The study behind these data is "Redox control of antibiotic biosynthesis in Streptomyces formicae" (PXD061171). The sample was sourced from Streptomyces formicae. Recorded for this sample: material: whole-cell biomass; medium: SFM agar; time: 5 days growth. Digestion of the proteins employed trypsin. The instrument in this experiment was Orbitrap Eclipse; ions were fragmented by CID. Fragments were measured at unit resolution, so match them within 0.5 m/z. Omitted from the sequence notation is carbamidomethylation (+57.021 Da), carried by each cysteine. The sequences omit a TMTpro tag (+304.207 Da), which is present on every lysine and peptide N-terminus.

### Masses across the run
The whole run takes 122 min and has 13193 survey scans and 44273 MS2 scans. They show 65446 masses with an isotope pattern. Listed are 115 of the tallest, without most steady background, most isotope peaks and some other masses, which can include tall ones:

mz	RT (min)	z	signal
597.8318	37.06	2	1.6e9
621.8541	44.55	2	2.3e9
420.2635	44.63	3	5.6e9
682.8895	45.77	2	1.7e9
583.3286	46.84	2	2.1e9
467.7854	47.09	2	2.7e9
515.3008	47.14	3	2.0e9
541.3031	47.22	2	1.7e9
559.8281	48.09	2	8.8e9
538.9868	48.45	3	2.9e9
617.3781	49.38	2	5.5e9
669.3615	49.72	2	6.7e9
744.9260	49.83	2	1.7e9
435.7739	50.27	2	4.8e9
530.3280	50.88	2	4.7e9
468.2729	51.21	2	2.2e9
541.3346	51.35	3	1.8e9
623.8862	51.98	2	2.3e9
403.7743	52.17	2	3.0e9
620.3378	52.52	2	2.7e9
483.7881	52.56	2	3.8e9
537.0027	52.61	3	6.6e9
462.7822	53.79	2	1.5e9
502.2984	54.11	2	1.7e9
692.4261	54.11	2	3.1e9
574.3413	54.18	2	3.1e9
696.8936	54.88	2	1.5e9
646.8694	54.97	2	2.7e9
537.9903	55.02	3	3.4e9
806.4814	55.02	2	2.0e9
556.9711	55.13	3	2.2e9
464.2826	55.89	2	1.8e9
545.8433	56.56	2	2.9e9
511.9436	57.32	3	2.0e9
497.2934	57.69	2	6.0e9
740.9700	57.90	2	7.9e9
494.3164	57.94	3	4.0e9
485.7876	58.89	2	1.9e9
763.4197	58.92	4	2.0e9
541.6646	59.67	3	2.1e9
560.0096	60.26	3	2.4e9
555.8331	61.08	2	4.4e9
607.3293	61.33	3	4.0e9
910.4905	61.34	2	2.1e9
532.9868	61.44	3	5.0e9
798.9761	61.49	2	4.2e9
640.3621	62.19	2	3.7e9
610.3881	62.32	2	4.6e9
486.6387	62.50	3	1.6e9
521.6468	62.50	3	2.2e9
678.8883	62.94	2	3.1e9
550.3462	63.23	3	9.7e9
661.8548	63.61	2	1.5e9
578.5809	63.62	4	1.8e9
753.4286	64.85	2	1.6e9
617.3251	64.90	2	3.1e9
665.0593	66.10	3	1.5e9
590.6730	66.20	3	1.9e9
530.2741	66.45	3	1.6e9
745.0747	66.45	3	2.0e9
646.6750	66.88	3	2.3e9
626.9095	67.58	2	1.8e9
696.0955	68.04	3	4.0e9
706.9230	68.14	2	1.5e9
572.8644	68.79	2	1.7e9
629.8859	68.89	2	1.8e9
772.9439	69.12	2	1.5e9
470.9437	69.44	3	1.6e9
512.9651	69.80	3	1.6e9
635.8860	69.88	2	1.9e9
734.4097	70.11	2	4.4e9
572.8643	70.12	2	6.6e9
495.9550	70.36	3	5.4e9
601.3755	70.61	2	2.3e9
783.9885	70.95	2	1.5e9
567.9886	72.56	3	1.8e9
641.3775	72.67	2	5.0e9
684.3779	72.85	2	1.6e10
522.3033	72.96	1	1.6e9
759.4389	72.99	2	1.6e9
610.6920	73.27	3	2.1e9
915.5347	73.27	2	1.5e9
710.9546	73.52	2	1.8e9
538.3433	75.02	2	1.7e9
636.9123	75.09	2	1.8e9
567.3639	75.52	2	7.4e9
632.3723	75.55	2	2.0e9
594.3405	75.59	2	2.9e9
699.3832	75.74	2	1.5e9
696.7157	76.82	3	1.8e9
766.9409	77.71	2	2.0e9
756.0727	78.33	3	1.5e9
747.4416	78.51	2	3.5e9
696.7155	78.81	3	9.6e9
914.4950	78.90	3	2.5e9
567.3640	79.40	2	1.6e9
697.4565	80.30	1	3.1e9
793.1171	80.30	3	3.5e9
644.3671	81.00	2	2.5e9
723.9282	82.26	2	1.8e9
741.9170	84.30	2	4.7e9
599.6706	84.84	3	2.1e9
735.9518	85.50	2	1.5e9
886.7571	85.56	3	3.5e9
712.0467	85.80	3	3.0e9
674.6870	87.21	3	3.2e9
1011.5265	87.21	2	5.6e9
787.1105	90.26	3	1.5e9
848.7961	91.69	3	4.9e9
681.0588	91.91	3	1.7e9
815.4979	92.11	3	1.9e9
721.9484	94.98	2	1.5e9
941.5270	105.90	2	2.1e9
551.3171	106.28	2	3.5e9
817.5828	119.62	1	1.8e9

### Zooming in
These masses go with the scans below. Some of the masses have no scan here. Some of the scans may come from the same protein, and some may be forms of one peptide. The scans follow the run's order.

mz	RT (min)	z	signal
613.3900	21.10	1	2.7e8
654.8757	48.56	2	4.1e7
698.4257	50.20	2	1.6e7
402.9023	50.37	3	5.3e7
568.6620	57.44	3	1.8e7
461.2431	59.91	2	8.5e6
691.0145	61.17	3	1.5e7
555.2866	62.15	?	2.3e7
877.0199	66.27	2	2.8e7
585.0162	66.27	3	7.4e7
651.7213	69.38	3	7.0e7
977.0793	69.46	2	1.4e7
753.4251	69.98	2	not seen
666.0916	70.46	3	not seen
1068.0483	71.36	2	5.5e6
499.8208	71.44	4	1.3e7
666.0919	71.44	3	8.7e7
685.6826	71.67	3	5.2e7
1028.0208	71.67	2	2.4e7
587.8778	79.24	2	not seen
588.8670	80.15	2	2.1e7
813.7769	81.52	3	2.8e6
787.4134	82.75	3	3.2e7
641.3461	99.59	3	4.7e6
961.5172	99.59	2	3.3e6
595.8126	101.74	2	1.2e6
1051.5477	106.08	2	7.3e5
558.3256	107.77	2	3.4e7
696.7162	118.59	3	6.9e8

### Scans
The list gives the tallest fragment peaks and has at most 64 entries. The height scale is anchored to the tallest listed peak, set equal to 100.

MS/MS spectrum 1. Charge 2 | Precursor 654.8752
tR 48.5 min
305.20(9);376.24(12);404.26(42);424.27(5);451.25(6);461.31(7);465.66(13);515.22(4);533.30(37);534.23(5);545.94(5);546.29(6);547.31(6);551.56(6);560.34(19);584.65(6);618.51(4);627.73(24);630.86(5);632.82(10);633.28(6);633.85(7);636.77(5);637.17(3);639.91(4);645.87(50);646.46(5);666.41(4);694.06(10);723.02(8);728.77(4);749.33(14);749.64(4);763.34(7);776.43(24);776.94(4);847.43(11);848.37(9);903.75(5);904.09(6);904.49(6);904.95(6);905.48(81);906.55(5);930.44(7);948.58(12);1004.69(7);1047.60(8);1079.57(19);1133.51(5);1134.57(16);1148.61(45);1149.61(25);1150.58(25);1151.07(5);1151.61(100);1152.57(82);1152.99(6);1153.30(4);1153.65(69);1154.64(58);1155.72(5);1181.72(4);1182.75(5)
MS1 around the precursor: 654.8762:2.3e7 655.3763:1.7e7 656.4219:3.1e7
Peptide candidates:
- VGVSEATVSR | 99%
Ions assigned: y5 at 533.30 | y7 at 749.33 | y9 at 905.48 | b1 at 404.26 | b2 at 461.31 | b3 at 560.34 | b5 at 776.43 | b6 at 847.43 | b7 at 948.58 | b8 at 1047.60 | b9 at 1134.57 | y5-H2O at 515.22 | b7-H2O at 930.44 | a1 at 376.24 | precursor-H2O^2 at 645.87 | y5 iso1 at 534.23 | y9 iso1 at 906.55

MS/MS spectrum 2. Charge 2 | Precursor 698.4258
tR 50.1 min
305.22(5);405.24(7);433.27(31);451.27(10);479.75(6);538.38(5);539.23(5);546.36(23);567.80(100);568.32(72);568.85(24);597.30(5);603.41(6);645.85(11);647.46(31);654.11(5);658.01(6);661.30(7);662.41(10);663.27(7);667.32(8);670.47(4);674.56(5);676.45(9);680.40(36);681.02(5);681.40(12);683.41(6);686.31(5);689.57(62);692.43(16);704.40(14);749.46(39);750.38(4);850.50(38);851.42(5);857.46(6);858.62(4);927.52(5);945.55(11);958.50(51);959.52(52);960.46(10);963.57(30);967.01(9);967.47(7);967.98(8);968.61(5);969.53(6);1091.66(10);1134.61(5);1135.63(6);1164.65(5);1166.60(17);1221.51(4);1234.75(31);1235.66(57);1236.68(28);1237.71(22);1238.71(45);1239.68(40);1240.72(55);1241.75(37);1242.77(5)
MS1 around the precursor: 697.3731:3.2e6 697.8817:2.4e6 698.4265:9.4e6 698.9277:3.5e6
Peptide candidates:
- QLTGPGSK | 99%
Ions assigned: y1 at 451.27 | y2 at 538.38 | y4 at 692.43 | y5 at 749.46 | y6 at 850.50 | y7 at 963.57 | b1 at 433.27 | b2 at 546.36 | b3 at 647.46 | b4 at 704.40 | b7 at 945.55 | y4-H2O at 674.56 | b7-H2O at 927.52 | a1 at 405.24 | a4 at 676.45 | precursor-H2O^2 at 689.57 | y5 iso1 at 750.38 | y6 iso1 at 851.42

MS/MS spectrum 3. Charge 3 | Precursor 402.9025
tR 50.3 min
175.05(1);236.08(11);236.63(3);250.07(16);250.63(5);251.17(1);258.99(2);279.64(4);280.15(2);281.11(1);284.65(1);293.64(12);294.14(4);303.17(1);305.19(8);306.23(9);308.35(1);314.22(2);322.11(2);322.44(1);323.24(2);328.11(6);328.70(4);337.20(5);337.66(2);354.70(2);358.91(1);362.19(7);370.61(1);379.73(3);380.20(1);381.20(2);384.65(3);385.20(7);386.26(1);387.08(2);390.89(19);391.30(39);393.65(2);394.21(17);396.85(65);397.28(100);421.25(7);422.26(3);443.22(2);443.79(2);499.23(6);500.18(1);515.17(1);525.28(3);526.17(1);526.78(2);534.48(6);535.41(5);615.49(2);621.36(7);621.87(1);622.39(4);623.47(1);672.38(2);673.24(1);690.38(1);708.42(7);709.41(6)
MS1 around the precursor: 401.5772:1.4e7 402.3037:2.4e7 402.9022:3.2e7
Peptide candidates:
- GHSSLVFR | 99%
Ions assigned: y3 at 421.25 | y4 at 534.48 | y5 at 621.36 | y6 at 708.42 | b1 at 362.19 | b2 at 499.23 | b2^2 at 250.07 | b3^2 at 293.64 | b4^2 at 337.20 | b5^2 at 394.21 | y2-NH3 at 305.19 | precursor-H2O^3 at 397.28 | b2 iso1 at 500.18

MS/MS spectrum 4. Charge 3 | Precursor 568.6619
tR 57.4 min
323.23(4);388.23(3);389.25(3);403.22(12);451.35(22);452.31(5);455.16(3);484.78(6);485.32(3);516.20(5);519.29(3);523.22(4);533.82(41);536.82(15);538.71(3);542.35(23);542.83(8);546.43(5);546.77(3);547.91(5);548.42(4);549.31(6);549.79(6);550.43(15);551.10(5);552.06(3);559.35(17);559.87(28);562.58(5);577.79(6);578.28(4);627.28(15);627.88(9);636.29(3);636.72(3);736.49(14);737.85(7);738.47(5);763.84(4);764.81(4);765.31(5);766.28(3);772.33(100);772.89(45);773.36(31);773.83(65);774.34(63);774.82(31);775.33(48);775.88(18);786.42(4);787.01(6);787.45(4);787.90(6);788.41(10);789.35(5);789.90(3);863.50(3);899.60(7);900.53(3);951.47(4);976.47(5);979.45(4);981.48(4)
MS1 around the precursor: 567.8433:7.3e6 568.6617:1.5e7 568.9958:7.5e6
Peptide candidates:
- SRQEYWVK | 99%
Ions assigned: y1 at 451.35 | y2 at 550.43 | y3 at 736.49 | y4 at 899.60 | b2 at 548.42 | b4^2 at 403.22 | b7^2 at 627.28 | b4-NH3 at 788.41 | y1 iso1 at 452.31 | b4-NH3 iso1 at 789.35 | y4 iso1 at 900.53

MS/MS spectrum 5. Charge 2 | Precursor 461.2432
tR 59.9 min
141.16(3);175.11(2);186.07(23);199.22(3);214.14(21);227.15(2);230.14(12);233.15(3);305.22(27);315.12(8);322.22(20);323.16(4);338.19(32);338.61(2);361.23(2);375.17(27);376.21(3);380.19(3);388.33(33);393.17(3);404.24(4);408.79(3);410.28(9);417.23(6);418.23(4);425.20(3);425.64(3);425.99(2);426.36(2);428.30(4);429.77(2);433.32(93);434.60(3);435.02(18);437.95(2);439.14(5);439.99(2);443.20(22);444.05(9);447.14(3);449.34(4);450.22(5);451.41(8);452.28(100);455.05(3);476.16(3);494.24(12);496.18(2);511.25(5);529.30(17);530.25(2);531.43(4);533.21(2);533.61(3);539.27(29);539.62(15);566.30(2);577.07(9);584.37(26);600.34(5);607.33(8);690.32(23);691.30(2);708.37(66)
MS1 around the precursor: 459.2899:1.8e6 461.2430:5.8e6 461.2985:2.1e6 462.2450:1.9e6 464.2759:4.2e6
Peptide candidates: no confident match

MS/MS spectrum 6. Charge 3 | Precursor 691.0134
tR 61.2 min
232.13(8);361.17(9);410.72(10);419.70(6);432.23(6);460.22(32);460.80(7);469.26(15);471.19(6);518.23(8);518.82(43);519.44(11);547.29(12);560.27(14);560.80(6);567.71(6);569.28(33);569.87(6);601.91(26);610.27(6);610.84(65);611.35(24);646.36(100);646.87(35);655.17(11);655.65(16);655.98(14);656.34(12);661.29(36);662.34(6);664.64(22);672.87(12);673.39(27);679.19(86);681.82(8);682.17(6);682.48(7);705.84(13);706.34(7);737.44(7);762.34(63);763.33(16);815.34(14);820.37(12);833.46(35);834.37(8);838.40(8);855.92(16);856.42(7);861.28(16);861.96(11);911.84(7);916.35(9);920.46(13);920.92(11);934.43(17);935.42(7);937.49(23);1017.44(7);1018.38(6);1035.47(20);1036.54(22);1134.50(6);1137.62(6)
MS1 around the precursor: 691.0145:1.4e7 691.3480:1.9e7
Peptide candidates:
- GM[Oxidation]DITVVTTATNDAEGR | 99%
Ions assigned: y2 at 232.13 | y3 at 361.17 | y4 at 432.23 | y5 at 547.29 | y6 at 661.29 | y7 at 762.34 | y8 at 833.46 | y9 at 934.43 | y10 at 1035.47 | y10^2 at 518.23 | y11 at 1134.50 | y11^2 at 567.71 | b4 at 737.44 | b5 at 838.40 | b5^2 at 419.70 | b6 at 937.49 | b6^2 at 469.26 | b7 at 1036.54 | b8 at 1137.62 | b8^2 at 569.28 | b10^2 at 655.65 | b11^2 at 705.84 | b14^2 at 856.42 | b15^2 at 920.46 | y8-H2O at 815.34 | y10-H2O at 1017.44 | b8-H2O^2 at 560.27 | b9-H2O^2 at 610.84 | b10-H2O^2 at 646.36 | b13^2 or b5-H2O at 820.37 | y6 iso1 at 662.34 | y7 iso1 at 763.33 | y8 iso1 at 834.37 | y9 iso1 at 935.42 | y10-H2O iso1 at 1018.38

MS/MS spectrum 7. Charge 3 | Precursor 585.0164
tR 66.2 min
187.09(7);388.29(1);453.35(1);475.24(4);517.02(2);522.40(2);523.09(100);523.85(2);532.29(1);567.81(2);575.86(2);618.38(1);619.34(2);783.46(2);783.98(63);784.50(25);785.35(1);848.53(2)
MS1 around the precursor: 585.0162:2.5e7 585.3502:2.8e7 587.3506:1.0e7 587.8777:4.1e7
Peptide candidates:
- DLTTITGQKPA | 90%
Ions assigned: y2 at 187.09 | y3 at 619.34 | b5 at 848.53 | b6^2 at 475.24 | b9^2 at 783.98

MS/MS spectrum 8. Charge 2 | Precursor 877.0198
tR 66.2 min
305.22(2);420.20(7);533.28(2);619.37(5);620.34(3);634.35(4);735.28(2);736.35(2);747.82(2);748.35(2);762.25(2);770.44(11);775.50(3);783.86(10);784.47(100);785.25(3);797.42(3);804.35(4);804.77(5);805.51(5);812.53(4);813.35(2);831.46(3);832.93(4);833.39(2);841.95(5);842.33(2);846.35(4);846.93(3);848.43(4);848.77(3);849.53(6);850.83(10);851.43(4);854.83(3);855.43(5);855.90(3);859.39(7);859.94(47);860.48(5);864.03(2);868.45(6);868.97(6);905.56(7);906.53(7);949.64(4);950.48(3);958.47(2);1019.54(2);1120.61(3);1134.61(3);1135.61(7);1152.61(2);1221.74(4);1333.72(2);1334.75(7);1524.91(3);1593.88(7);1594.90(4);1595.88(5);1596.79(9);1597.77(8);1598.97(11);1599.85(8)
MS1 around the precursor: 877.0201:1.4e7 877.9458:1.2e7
Same neutral mass as scan 7, in a different charge state and at about the same time. Shared peaks include scan 7's b5, b9^2 and y3.
Peptide candidates:
- DLTTITGQKPA | 90%
Ions assigned: y3 at 619.37 | y5 at 804.35 | y6 at 905.56 | y10 at 1333.72 | b1 at 420.20 | b2 at 533.28 | b3 at 634.35 | b4 at 735.28 | b5 at 848.43 | b6 at 949.64 | b8 at 1134.61 | b9^2 at 784.47

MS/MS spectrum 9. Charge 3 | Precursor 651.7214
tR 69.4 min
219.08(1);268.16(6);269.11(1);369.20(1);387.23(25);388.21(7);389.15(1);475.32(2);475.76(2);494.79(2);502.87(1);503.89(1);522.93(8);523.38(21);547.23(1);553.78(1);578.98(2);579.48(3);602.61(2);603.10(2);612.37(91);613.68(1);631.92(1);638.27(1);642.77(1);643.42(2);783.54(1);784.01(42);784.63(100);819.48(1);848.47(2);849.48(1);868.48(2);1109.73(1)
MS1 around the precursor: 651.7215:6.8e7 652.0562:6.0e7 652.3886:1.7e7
Relative to scan 7, this peptide measures about 200.12 Da heavier. Recurring here: scan 7's b5 and b9^2. Shifted by that mass: scan 7's y2 to 387.23 (y4 here).
Peptide candidates:
- DLTTITGQKPAVT | 85%
Ions assigned: y4 at 387.23 | b5 at 848.47 | b6^2 at 475.76 | b9^2 at 784.01 | y4 iso1 at 388.21 | b5 iso1 at 849.48

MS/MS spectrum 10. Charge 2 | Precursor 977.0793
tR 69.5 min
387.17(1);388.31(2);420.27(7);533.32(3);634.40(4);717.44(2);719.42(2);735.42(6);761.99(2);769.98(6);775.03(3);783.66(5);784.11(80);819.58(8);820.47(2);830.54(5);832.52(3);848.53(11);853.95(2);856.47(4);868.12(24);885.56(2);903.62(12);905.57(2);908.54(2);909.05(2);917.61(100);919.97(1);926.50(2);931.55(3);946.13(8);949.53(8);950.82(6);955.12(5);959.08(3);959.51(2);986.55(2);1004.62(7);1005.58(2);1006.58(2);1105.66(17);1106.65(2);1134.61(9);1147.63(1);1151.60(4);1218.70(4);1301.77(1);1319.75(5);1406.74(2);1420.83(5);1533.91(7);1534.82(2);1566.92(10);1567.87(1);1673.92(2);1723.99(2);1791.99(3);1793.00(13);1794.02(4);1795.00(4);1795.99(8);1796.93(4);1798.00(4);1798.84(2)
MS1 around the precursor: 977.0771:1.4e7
Compared with scan 7, this peptide measures about 200.12 Da heavier. The peaks in common include that scan's b5 and b9^2. Shifted by that mass: scan 7's y3 to 819.58 (y5 here).
Peptide candidates:
- DLTTITGQKPAVT | 99%
Ions assigned: y5 at 819.58 | y7 at 1004.62 | y8 at 1105.66 | y9 at 1218.70 | y10 at 1319.75 | y11 at 1420.83 | y12 at 1533.91 | b1 at 420.27 | b2 at 533.32 | b3 at 634.40 | b4 at 735.42 | b5 at 848.53 | b6 at 949.53 | b7 at 1006.58 | b8 at 1134.61 | b9 at 1566.92 | b9^2 at 784.11 | b10^2 at 832.52 | b11^2 at 868.12 | b12^2 at 917.61 | y7-H2O at 986.55 | y10-H2O at 1301.77 | b4-H2O at 717.44 | b5-H2O at 830.54 | b6-H2O at 931.55 | y7 iso1 at 1005.58 | y12 iso1 at 1534.82 | b9 iso1 at 1567.87

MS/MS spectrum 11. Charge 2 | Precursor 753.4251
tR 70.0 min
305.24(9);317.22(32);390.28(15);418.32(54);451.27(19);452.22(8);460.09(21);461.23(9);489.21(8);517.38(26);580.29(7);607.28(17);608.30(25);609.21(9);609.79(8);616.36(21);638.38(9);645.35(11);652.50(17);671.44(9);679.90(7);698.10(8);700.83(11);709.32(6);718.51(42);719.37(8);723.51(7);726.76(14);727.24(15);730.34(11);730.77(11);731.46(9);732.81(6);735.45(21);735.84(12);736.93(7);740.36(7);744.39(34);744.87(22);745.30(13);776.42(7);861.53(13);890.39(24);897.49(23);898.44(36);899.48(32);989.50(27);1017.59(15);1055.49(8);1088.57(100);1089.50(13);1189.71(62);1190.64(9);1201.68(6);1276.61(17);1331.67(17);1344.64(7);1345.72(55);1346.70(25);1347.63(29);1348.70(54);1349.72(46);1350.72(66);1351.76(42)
Peptide candidates:
- IVVNMGVGDAAR | 99%
Ions assigned: y3 at 317.22 | y5 at 489.21 | y7 at 645.35 | y8 at 776.42 | y9 at 890.39 | y10 at 989.50 | y11 at 1088.57 | b1 at 418.32 | b2 at 517.38 | b3 at 616.36 | b4 at 730.34 | b5 at 861.53 | b7 at 1017.59 | b9 at 1189.71 | b11 at 1331.67 | a1 at 390.28 | precursor-H2O^2 at 744.39 | y11 iso1 at 1089.50 | b9 iso1 at 1190.64

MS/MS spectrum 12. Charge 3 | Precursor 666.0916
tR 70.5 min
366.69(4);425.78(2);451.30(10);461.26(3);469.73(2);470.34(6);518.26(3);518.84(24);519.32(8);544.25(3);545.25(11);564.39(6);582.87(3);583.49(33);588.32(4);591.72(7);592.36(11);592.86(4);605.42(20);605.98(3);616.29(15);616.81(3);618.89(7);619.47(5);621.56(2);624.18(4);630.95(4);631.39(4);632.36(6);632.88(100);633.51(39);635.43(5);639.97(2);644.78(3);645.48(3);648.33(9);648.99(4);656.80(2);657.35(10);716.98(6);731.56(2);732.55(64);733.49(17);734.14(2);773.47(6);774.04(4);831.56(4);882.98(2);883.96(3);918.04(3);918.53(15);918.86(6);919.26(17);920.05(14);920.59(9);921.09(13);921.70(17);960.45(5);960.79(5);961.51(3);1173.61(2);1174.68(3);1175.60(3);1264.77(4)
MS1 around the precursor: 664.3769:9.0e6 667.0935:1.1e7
Peptide candidates:
- KIADEVPALK | 99%
Ions assigned: y1 at 451.30 | y2 at 564.39 | y3 at 635.43 | y4 at 732.55 | y5 at 831.56 | y6 at 960.79 | b3 at 921.70 | b4^2 at 518.84 | b5^2 at 583.49 | b6 at 1264.77 | b6^2 at 632.88 | b8^2 at 716.98 | b9^2 at 773.47 | y4 iso1 at 733.49

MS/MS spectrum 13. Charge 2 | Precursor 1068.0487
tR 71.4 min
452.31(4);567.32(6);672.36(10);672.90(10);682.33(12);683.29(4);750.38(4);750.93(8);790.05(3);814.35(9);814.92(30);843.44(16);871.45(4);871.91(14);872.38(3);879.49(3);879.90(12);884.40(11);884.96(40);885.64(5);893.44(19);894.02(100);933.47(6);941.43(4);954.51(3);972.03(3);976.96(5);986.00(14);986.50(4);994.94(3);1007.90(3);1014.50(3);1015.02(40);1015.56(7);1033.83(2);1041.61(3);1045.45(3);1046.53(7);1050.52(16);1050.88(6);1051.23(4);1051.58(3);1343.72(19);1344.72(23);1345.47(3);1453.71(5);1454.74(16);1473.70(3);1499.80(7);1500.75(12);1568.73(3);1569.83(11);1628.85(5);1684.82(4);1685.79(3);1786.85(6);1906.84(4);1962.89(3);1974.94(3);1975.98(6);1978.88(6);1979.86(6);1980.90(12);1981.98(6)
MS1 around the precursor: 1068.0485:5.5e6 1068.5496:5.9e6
Peptide candidates:
- FDDNKDGVQGTPSF | 99%
Ions assigned: y11 at 1453.71 | y12 at 1568.73 | b1 at 452.31 | b2 at 567.32 | b3 at 682.33 | b6 at 1343.72 | b8 at 1499.80 | b9^2 at 814.92 | b10 at 1684.82 | b10^2 at 843.44 | b11^2 at 893.44 | b13^2 at 986.00 | b11-H2O^2 or b11-NH3^2 at 884.96 | b3 iso1 at 683.29 | b10 iso1 at 1685.79

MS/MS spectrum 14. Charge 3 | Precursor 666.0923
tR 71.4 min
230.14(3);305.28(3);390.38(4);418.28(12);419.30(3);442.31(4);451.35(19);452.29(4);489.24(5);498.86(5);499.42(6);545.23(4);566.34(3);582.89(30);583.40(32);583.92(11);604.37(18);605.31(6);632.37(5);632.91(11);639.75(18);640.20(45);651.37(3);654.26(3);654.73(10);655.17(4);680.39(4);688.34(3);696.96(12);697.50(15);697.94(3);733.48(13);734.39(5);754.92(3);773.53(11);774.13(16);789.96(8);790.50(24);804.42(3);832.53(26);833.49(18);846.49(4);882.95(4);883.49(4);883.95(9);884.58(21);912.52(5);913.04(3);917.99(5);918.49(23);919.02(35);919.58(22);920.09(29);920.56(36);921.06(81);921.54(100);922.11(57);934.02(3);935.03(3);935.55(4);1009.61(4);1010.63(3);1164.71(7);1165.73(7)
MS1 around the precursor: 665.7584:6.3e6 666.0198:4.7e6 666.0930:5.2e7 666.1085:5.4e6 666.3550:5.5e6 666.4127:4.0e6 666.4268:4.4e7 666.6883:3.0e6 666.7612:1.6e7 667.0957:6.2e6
Peptide candidates:
- IADEVPALKK | 99%
Ions assigned: y1 at 451.35 | y2^2 at 442.31 | y3^2 at 498.86 | y5 at 1164.71 | y5^2 at 582.89 | y6^2 at 632.91 | y7^2 at 696.96 | y9^2 at 789.96 | b1 at 418.28 | b2 at 489.24 | b3 at 604.37 | b4 at 733.48 | b5 at 832.53 | b9^2 at 773.53 | a1 at 390.38 | b1 iso1 at 419.30 | y1 iso1 at 452.29 | b3 iso1 at 605.31 | b4 iso1 at 734.39

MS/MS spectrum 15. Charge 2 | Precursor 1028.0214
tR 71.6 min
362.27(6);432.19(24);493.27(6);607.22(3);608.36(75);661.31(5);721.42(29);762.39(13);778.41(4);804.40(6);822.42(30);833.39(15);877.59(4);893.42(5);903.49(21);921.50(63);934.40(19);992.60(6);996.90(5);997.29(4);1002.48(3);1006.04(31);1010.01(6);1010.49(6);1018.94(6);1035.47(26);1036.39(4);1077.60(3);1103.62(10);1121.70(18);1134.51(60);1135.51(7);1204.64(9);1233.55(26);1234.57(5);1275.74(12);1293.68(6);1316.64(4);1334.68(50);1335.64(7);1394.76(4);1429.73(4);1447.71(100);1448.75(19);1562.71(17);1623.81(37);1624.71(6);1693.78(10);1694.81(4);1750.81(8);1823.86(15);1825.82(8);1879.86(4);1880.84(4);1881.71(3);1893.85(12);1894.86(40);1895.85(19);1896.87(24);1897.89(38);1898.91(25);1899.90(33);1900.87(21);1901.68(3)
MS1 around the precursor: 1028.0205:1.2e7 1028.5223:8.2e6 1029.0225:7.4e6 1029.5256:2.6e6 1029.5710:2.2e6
Compared with scan 6, the neutral mass is about 15.99 Da lighter. The peaks in common include that scan's y4, y6, y7, y8, y9, y10 and y11. Moved by the same mass: that scan's b4 to 721.42, b5 to 822.42, b6 to 921.50, b8 to 1121.70.
Peptide candidates:
- GMDITVVTTATNDAEGR | 99%
Ions assigned: y4 at 432.19 | y6 at 661.31 | y7 at 762.39 | y8 at 833.39 | y9 at 934.40 | y10 at 1035.47 | y11 at 1134.51 | y12 at 1233.55 | y13 at 1334.68 | y14 at 1447.71 | y15 at 1562.71 | y16 at 1693.78 | b1 at 362.27 | b2 at 493.27 | b3 at 608.36 | b4 at 721.42 | b5 at 822.42 | b6 at 921.50 | b8 at 1121.70 | b10 at 1293.68 | b11 at 1394.76 | b13 at 1623.81 | b14 at 1694.81 | b15 at 1823.86 | y13-H2O at 1316.64 | y14-H2O at 1429.73 | b5-H2O at 804.40 | b6-H2O at 903.49 | b7-H2O at 1002.48 | b8-H2O at 1103.62 | b9-H2O at 1204.64 | b10-H2O at 1275.74 | a6 at 893.42 | a7 at 992.60 | precursor-H2O^2 at 1018.94 | y10 iso1 at 1036.39 | y11 iso1 at 1135.51 | y12 iso1 at 1234.57 | y13 iso1 at 1335.64 | y14 iso1 at 1448.75 | b13 iso1 at 1624.71

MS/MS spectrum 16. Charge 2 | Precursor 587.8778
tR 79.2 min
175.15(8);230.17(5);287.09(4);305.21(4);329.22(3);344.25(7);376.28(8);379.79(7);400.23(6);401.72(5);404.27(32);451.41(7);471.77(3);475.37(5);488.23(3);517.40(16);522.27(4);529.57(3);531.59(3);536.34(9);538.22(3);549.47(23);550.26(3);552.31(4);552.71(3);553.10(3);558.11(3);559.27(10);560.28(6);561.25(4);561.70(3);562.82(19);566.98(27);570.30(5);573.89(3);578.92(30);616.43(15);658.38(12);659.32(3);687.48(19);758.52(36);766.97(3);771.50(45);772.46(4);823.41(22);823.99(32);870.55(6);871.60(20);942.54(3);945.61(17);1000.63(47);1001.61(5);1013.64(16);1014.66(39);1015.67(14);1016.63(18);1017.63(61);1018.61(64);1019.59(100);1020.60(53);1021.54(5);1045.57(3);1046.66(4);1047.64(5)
Peptide candidates:
- VLVAALER | 99%
Ions assigned: y1 at 175.15 | y4 at 488.23 | y5 at 559.27 | y6 at 658.38 | y7 at 771.50 | b1 at 404.27 | b2 at 517.40 | b3 at 616.43 | b4 at 687.48 | b5 at 758.52 | b6 at 871.60 | b7 at 1000.63 | y2-NH3 at 287.09 | y3-NH3 at 400.23 | a1 at 376.28 | precursor-H2O^2 at 578.92 | y6 iso1 at 659.32 | y7 iso1 at 772.46 | b7 iso1 at 1001.61

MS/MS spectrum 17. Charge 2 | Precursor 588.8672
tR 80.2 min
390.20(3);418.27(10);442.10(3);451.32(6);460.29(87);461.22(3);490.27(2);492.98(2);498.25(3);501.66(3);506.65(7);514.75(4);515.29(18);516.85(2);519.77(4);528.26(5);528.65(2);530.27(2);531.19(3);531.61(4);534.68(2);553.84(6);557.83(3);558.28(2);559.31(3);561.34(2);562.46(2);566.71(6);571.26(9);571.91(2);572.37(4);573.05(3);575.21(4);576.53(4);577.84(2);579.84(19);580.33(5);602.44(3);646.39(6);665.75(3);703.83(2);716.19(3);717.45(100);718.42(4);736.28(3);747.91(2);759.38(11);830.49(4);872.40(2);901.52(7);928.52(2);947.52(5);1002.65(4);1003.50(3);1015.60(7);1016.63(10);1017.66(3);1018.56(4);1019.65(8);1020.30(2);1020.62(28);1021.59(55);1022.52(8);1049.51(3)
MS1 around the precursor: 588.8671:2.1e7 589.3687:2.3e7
Peptide candidates:
- LLADLATR | 85%
Ions assigned: y4 at 460.29 | y6 at 646.39 | y7 at 759.38 | b1 at 418.27 | b3 at 602.44 | b4 at 717.45 | b5 at 830.49 | b6 at 901.52 | b7 at 1002.65 | y5-NH3 at 558.28 | precursor-H2O^2 at 579.84 | y4 iso1 at 461.22 | b4 iso1 at 718.42 | b7 iso1 at 1003.50

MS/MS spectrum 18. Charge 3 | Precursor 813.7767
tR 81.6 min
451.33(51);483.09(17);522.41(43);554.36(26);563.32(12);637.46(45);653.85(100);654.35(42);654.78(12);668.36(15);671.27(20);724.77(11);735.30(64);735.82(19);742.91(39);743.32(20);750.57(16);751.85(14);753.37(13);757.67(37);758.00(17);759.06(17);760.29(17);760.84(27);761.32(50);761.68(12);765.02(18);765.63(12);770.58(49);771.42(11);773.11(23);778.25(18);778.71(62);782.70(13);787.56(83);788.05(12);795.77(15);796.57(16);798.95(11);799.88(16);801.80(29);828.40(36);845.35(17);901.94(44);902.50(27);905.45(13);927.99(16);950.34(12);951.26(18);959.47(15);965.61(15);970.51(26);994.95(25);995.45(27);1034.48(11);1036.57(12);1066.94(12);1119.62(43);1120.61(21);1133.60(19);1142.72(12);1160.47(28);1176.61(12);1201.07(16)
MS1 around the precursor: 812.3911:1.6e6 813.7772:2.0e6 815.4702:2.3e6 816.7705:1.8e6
Peptide candidates:
- GAYGIQAAAQAYYGIDAK | 99%
Ions assigned: y1 at 451.33 | y2 at 522.41 | y3 at 637.46 | y4 at 750.57 | y6 at 970.51 | y7 at 1133.60 | b7 at 965.61 | b8 at 1036.57 | b9^2 at 554.36 | b11^2 at 653.85 | b12^2 at 735.30 | b15^2 at 901.94 | b16^2 at 959.47

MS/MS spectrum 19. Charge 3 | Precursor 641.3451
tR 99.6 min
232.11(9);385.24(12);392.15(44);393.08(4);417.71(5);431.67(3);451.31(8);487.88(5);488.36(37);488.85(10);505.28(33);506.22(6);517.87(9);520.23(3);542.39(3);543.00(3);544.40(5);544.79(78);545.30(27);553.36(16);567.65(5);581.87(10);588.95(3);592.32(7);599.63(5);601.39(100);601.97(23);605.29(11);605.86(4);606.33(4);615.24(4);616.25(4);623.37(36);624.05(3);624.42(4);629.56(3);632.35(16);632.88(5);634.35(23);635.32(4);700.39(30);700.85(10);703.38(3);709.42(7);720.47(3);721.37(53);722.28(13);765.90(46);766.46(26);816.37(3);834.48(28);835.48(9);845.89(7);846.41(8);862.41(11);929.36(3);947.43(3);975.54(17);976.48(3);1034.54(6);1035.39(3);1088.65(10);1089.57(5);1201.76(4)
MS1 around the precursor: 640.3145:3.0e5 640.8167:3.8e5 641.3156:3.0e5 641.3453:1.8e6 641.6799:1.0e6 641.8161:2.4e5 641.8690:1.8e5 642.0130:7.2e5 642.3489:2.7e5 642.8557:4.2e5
Peptide candidates:
- AELDELLISELCGR | 99%
Ions assigned: y2 at 232.11 | y3 at 392.15 | y5 at 634.35 | y6 at 721.37 | y7 at 834.48 | y7^2 at 417.71 | y8 at 947.43 | b5 at 862.41 | b6 at 975.54 | b7 at 1088.65 | b7^2 at 544.79 | b8 at 1201.76 | b8^2 at 601.39 | b11^2 at 765.90 | b12^2 at 846.41 | y5-H2O at 616.25 | y6-H2O at 703.38 | y7-H2O at 816.37 | b8-H2O^2 at 592.32 | y4 or b2 at 505.28 | b10-H2O^2 or y12-H2O^2 at 700.39 | y3 iso1 at 393.08 | y5 iso1 at 635.32 | y6 iso1 at 722.28 | y7 iso1 at 835.48 | b6 iso1 at 976.48 | b7 iso1 at 1089.57

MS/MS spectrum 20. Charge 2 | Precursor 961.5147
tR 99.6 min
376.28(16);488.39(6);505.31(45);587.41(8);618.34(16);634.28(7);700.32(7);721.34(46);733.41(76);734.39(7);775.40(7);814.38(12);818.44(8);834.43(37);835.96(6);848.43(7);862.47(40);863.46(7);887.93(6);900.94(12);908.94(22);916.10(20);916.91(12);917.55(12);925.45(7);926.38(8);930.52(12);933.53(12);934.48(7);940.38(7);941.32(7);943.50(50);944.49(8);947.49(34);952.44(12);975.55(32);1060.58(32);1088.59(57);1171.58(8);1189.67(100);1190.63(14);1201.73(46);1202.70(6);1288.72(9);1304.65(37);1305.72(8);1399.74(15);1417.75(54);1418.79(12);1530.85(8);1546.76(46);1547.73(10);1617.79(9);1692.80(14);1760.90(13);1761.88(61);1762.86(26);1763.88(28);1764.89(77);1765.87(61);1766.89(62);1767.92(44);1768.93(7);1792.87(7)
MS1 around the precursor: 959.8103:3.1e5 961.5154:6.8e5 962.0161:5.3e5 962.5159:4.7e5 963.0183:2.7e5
The same neutral mass as scan 19, in a different charge state and at about the same time. Recurring here: scan 19's b5, b6, b7, b8, y5, y6, y7 and y8.
Peptide candidates:
- AELDELLISELCGR | 99%
Ions assigned: y5 at 634.28 | y6 at 721.34 | y7 at 834.43 | y8 at 947.49 | y9 at 1060.58 | y10 at 1189.67 | y11 at 1304.65 | y12 at 1417.75 | y13 at 1546.76 | b1 at 376.28 | b3 at 618.34 | b4 at 733.41 | b5 at 862.47 | b6 at 975.55 | b7 at 1088.59 | b8 at 1201.73 | b9 at 1288.72 | b11 at 1530.85 | y8-NH3 at 930.52 | y10-H2O at 1171.58 | y4 or b2 at 505.31 | b10-H2O or y12-H2O at 1399.74 | precursor-H2O^2 at 952.44 | b4 iso1 at 734.39 | b5 iso1 at 863.46 | y10 iso1 at 1190.63 | b8 iso1 at 1202.70 | y11 iso1 at 1305.72 | y12 iso1 at 1418.79 | y13 iso1 at 1547.73

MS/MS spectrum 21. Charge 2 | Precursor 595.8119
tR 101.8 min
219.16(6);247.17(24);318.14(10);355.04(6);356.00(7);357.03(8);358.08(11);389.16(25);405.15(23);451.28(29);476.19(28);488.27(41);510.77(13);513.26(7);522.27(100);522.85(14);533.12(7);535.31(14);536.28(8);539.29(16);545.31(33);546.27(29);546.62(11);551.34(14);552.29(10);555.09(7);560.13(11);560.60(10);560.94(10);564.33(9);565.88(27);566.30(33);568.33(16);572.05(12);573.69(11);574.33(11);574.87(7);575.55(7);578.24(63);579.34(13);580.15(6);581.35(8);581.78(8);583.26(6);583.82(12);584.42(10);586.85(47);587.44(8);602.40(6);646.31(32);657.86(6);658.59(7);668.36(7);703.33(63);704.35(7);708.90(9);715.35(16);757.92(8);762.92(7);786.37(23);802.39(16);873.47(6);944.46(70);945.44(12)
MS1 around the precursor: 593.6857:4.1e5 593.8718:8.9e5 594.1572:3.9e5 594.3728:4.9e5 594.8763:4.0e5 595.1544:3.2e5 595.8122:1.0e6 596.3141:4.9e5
Peptide candidates: no confident match

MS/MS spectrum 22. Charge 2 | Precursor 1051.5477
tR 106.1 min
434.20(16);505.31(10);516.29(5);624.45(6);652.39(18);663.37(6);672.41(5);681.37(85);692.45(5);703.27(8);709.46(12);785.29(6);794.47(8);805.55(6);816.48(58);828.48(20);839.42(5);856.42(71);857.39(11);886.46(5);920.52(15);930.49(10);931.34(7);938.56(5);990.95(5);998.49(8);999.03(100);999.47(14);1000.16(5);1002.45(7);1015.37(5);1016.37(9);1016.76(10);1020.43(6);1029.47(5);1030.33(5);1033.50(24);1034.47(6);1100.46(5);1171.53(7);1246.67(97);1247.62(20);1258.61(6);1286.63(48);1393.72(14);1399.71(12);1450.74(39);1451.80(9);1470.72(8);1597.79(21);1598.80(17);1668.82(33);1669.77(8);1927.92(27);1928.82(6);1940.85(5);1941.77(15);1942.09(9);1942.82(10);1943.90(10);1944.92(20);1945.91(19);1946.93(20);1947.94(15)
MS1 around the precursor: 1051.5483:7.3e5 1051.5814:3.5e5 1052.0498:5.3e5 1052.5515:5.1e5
Peptide candidates:
- EAFGFPFADIAQTLDR | 99%
Ions assigned: y6 at 703.27 | y7 at 816.48 | y9 at 1002.45 | y11 at 1246.67 | y12 at 1393.72 | y13 at 1450.74 | y14 at 1597.79 | y15 at 1668.82 | b1 at 434.20 | b2 at 505.31 | b3 at 652.39 | b4 at 709.46 | b5 at 856.42 | b7 at 1100.46 | b8 at 1171.53 | b9 at 1286.63 | b10 at 1399.71 | b11 at 1470.72 | b15 at 1927.92 | b4-NH3 at 692.45 | b5-NH3 at 839.42 | a3 at 624.45 | a4 at 681.37 | a5 at 828.48 | a9 at 1258.61 | b5 iso1 at 857.39 | y11 iso1 at 1247.62 | y13 iso1 at 1451.80 | y15 iso1 at 1669.77 | b15 iso1 at 1928.82

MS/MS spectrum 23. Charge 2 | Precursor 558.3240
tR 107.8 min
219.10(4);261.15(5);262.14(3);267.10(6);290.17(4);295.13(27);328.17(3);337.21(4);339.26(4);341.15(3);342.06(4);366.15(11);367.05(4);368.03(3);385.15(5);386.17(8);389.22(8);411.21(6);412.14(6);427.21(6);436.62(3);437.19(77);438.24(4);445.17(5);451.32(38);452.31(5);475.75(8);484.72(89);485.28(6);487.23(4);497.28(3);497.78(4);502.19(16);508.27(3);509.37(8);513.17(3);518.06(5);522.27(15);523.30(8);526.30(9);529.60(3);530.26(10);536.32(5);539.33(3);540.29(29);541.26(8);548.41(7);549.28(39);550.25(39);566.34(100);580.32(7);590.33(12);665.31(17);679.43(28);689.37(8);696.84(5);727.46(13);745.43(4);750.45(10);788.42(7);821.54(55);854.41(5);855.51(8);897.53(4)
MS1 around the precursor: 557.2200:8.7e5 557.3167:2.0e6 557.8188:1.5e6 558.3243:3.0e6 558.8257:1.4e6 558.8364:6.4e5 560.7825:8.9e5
Peptide candidates:
- FNVVGYL | 85%
Ions assigned: y2 at 295.13 | y4 at 451.32 | b2 at 566.34 | b3 at 665.31 | b5 at 821.54 | b2-H2O at 548.41 | precursor-H2O^2 at 549.28

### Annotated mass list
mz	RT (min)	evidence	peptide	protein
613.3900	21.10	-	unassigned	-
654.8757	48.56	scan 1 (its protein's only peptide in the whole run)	VGVSEATVSR	LacI family DNA-binding transcriptional regulator (A0ABY3WMB7) (rests on one peptide)
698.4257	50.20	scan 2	QLTGPGSK	Putative membrane protein (A0A291Q6F1)
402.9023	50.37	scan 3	GHSSLVFR	trpD
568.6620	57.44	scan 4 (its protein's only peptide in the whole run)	SRQEYWVK	hisI (rests on one peptide)
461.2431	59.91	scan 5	unassigned	-
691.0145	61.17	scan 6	GM[Oxidation]DITVVTTATNDAEGR	rplE
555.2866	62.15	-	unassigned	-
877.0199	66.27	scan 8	DLTTITGQKPA	rplE
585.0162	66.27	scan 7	DLTTITGQKPA	rplE
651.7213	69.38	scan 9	DLTTITGQKPAVT	rplE
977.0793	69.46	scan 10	DLTTITGQKPAVT	rplE
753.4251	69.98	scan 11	IVVNMGVGDAAR	rplE
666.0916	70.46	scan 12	KIADEVPALK	Putative membrane protein (A0A291Q6F1)
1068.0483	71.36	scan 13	FDDNKDGVQGTPSF	Putative membrane protein (A0A291Q6F1)
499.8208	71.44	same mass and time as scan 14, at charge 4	IADEVPALKK	Putative membrane protein (A0A291Q6F1)
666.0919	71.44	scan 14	IADEVPALKK	Putative membrane protein (A0A291Q6F1)
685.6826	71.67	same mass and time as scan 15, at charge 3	GMDITVVTTATNDAEGR	rplE
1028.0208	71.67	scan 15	GMDITVVTTATNDAEGR	rplE
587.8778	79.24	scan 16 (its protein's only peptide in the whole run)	VLVAALER	Uroporphyrin-III c-methyltransferase (A0A291Q375) (rests on one peptide)
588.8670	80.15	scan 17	LLADLATR	-
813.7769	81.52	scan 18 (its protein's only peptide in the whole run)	GAYGIQAAAQAYYGIDAK	Multimodular transpeptidase-transglycosylase (A0A291QEN7) (rests on one peptide)
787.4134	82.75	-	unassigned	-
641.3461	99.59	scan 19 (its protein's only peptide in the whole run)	AELDELLISELCGR	Transcriptional regulator, TetR family (A0A291QJC5) (rests on one peptide)
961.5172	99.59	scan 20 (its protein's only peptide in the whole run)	AELDELLISELCGR	Transcriptional regulator, TetR family (A0A291QJC5) (rests on one peptide)
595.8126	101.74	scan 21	unassigned	-
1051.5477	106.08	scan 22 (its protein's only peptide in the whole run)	EAFGFPFADIAQTLDR	Putative ECF-sigma factor (A0A291Q1R2) (rests on one peptide)
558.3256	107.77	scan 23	FNVVGYL	Phosphoketolase (A0ABY3WYY5)
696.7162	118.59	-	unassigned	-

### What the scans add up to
- Scans 2, 12, 13 and 14: 4 peptides of Putative membrane protein (KY5_2045, A0A291Q6F1). These scans cover residues 193-203, 227-240 and 246-253 of its 272 residues.
- Scans 6, 7, 8, 9, 10, 11 and 15: 4 peptides of Large ribosomal subunit protein uL5 (rplE, A0A291QEG3). These scans cover residues 39-50, 61-73 and 156-172 of its 185 residues.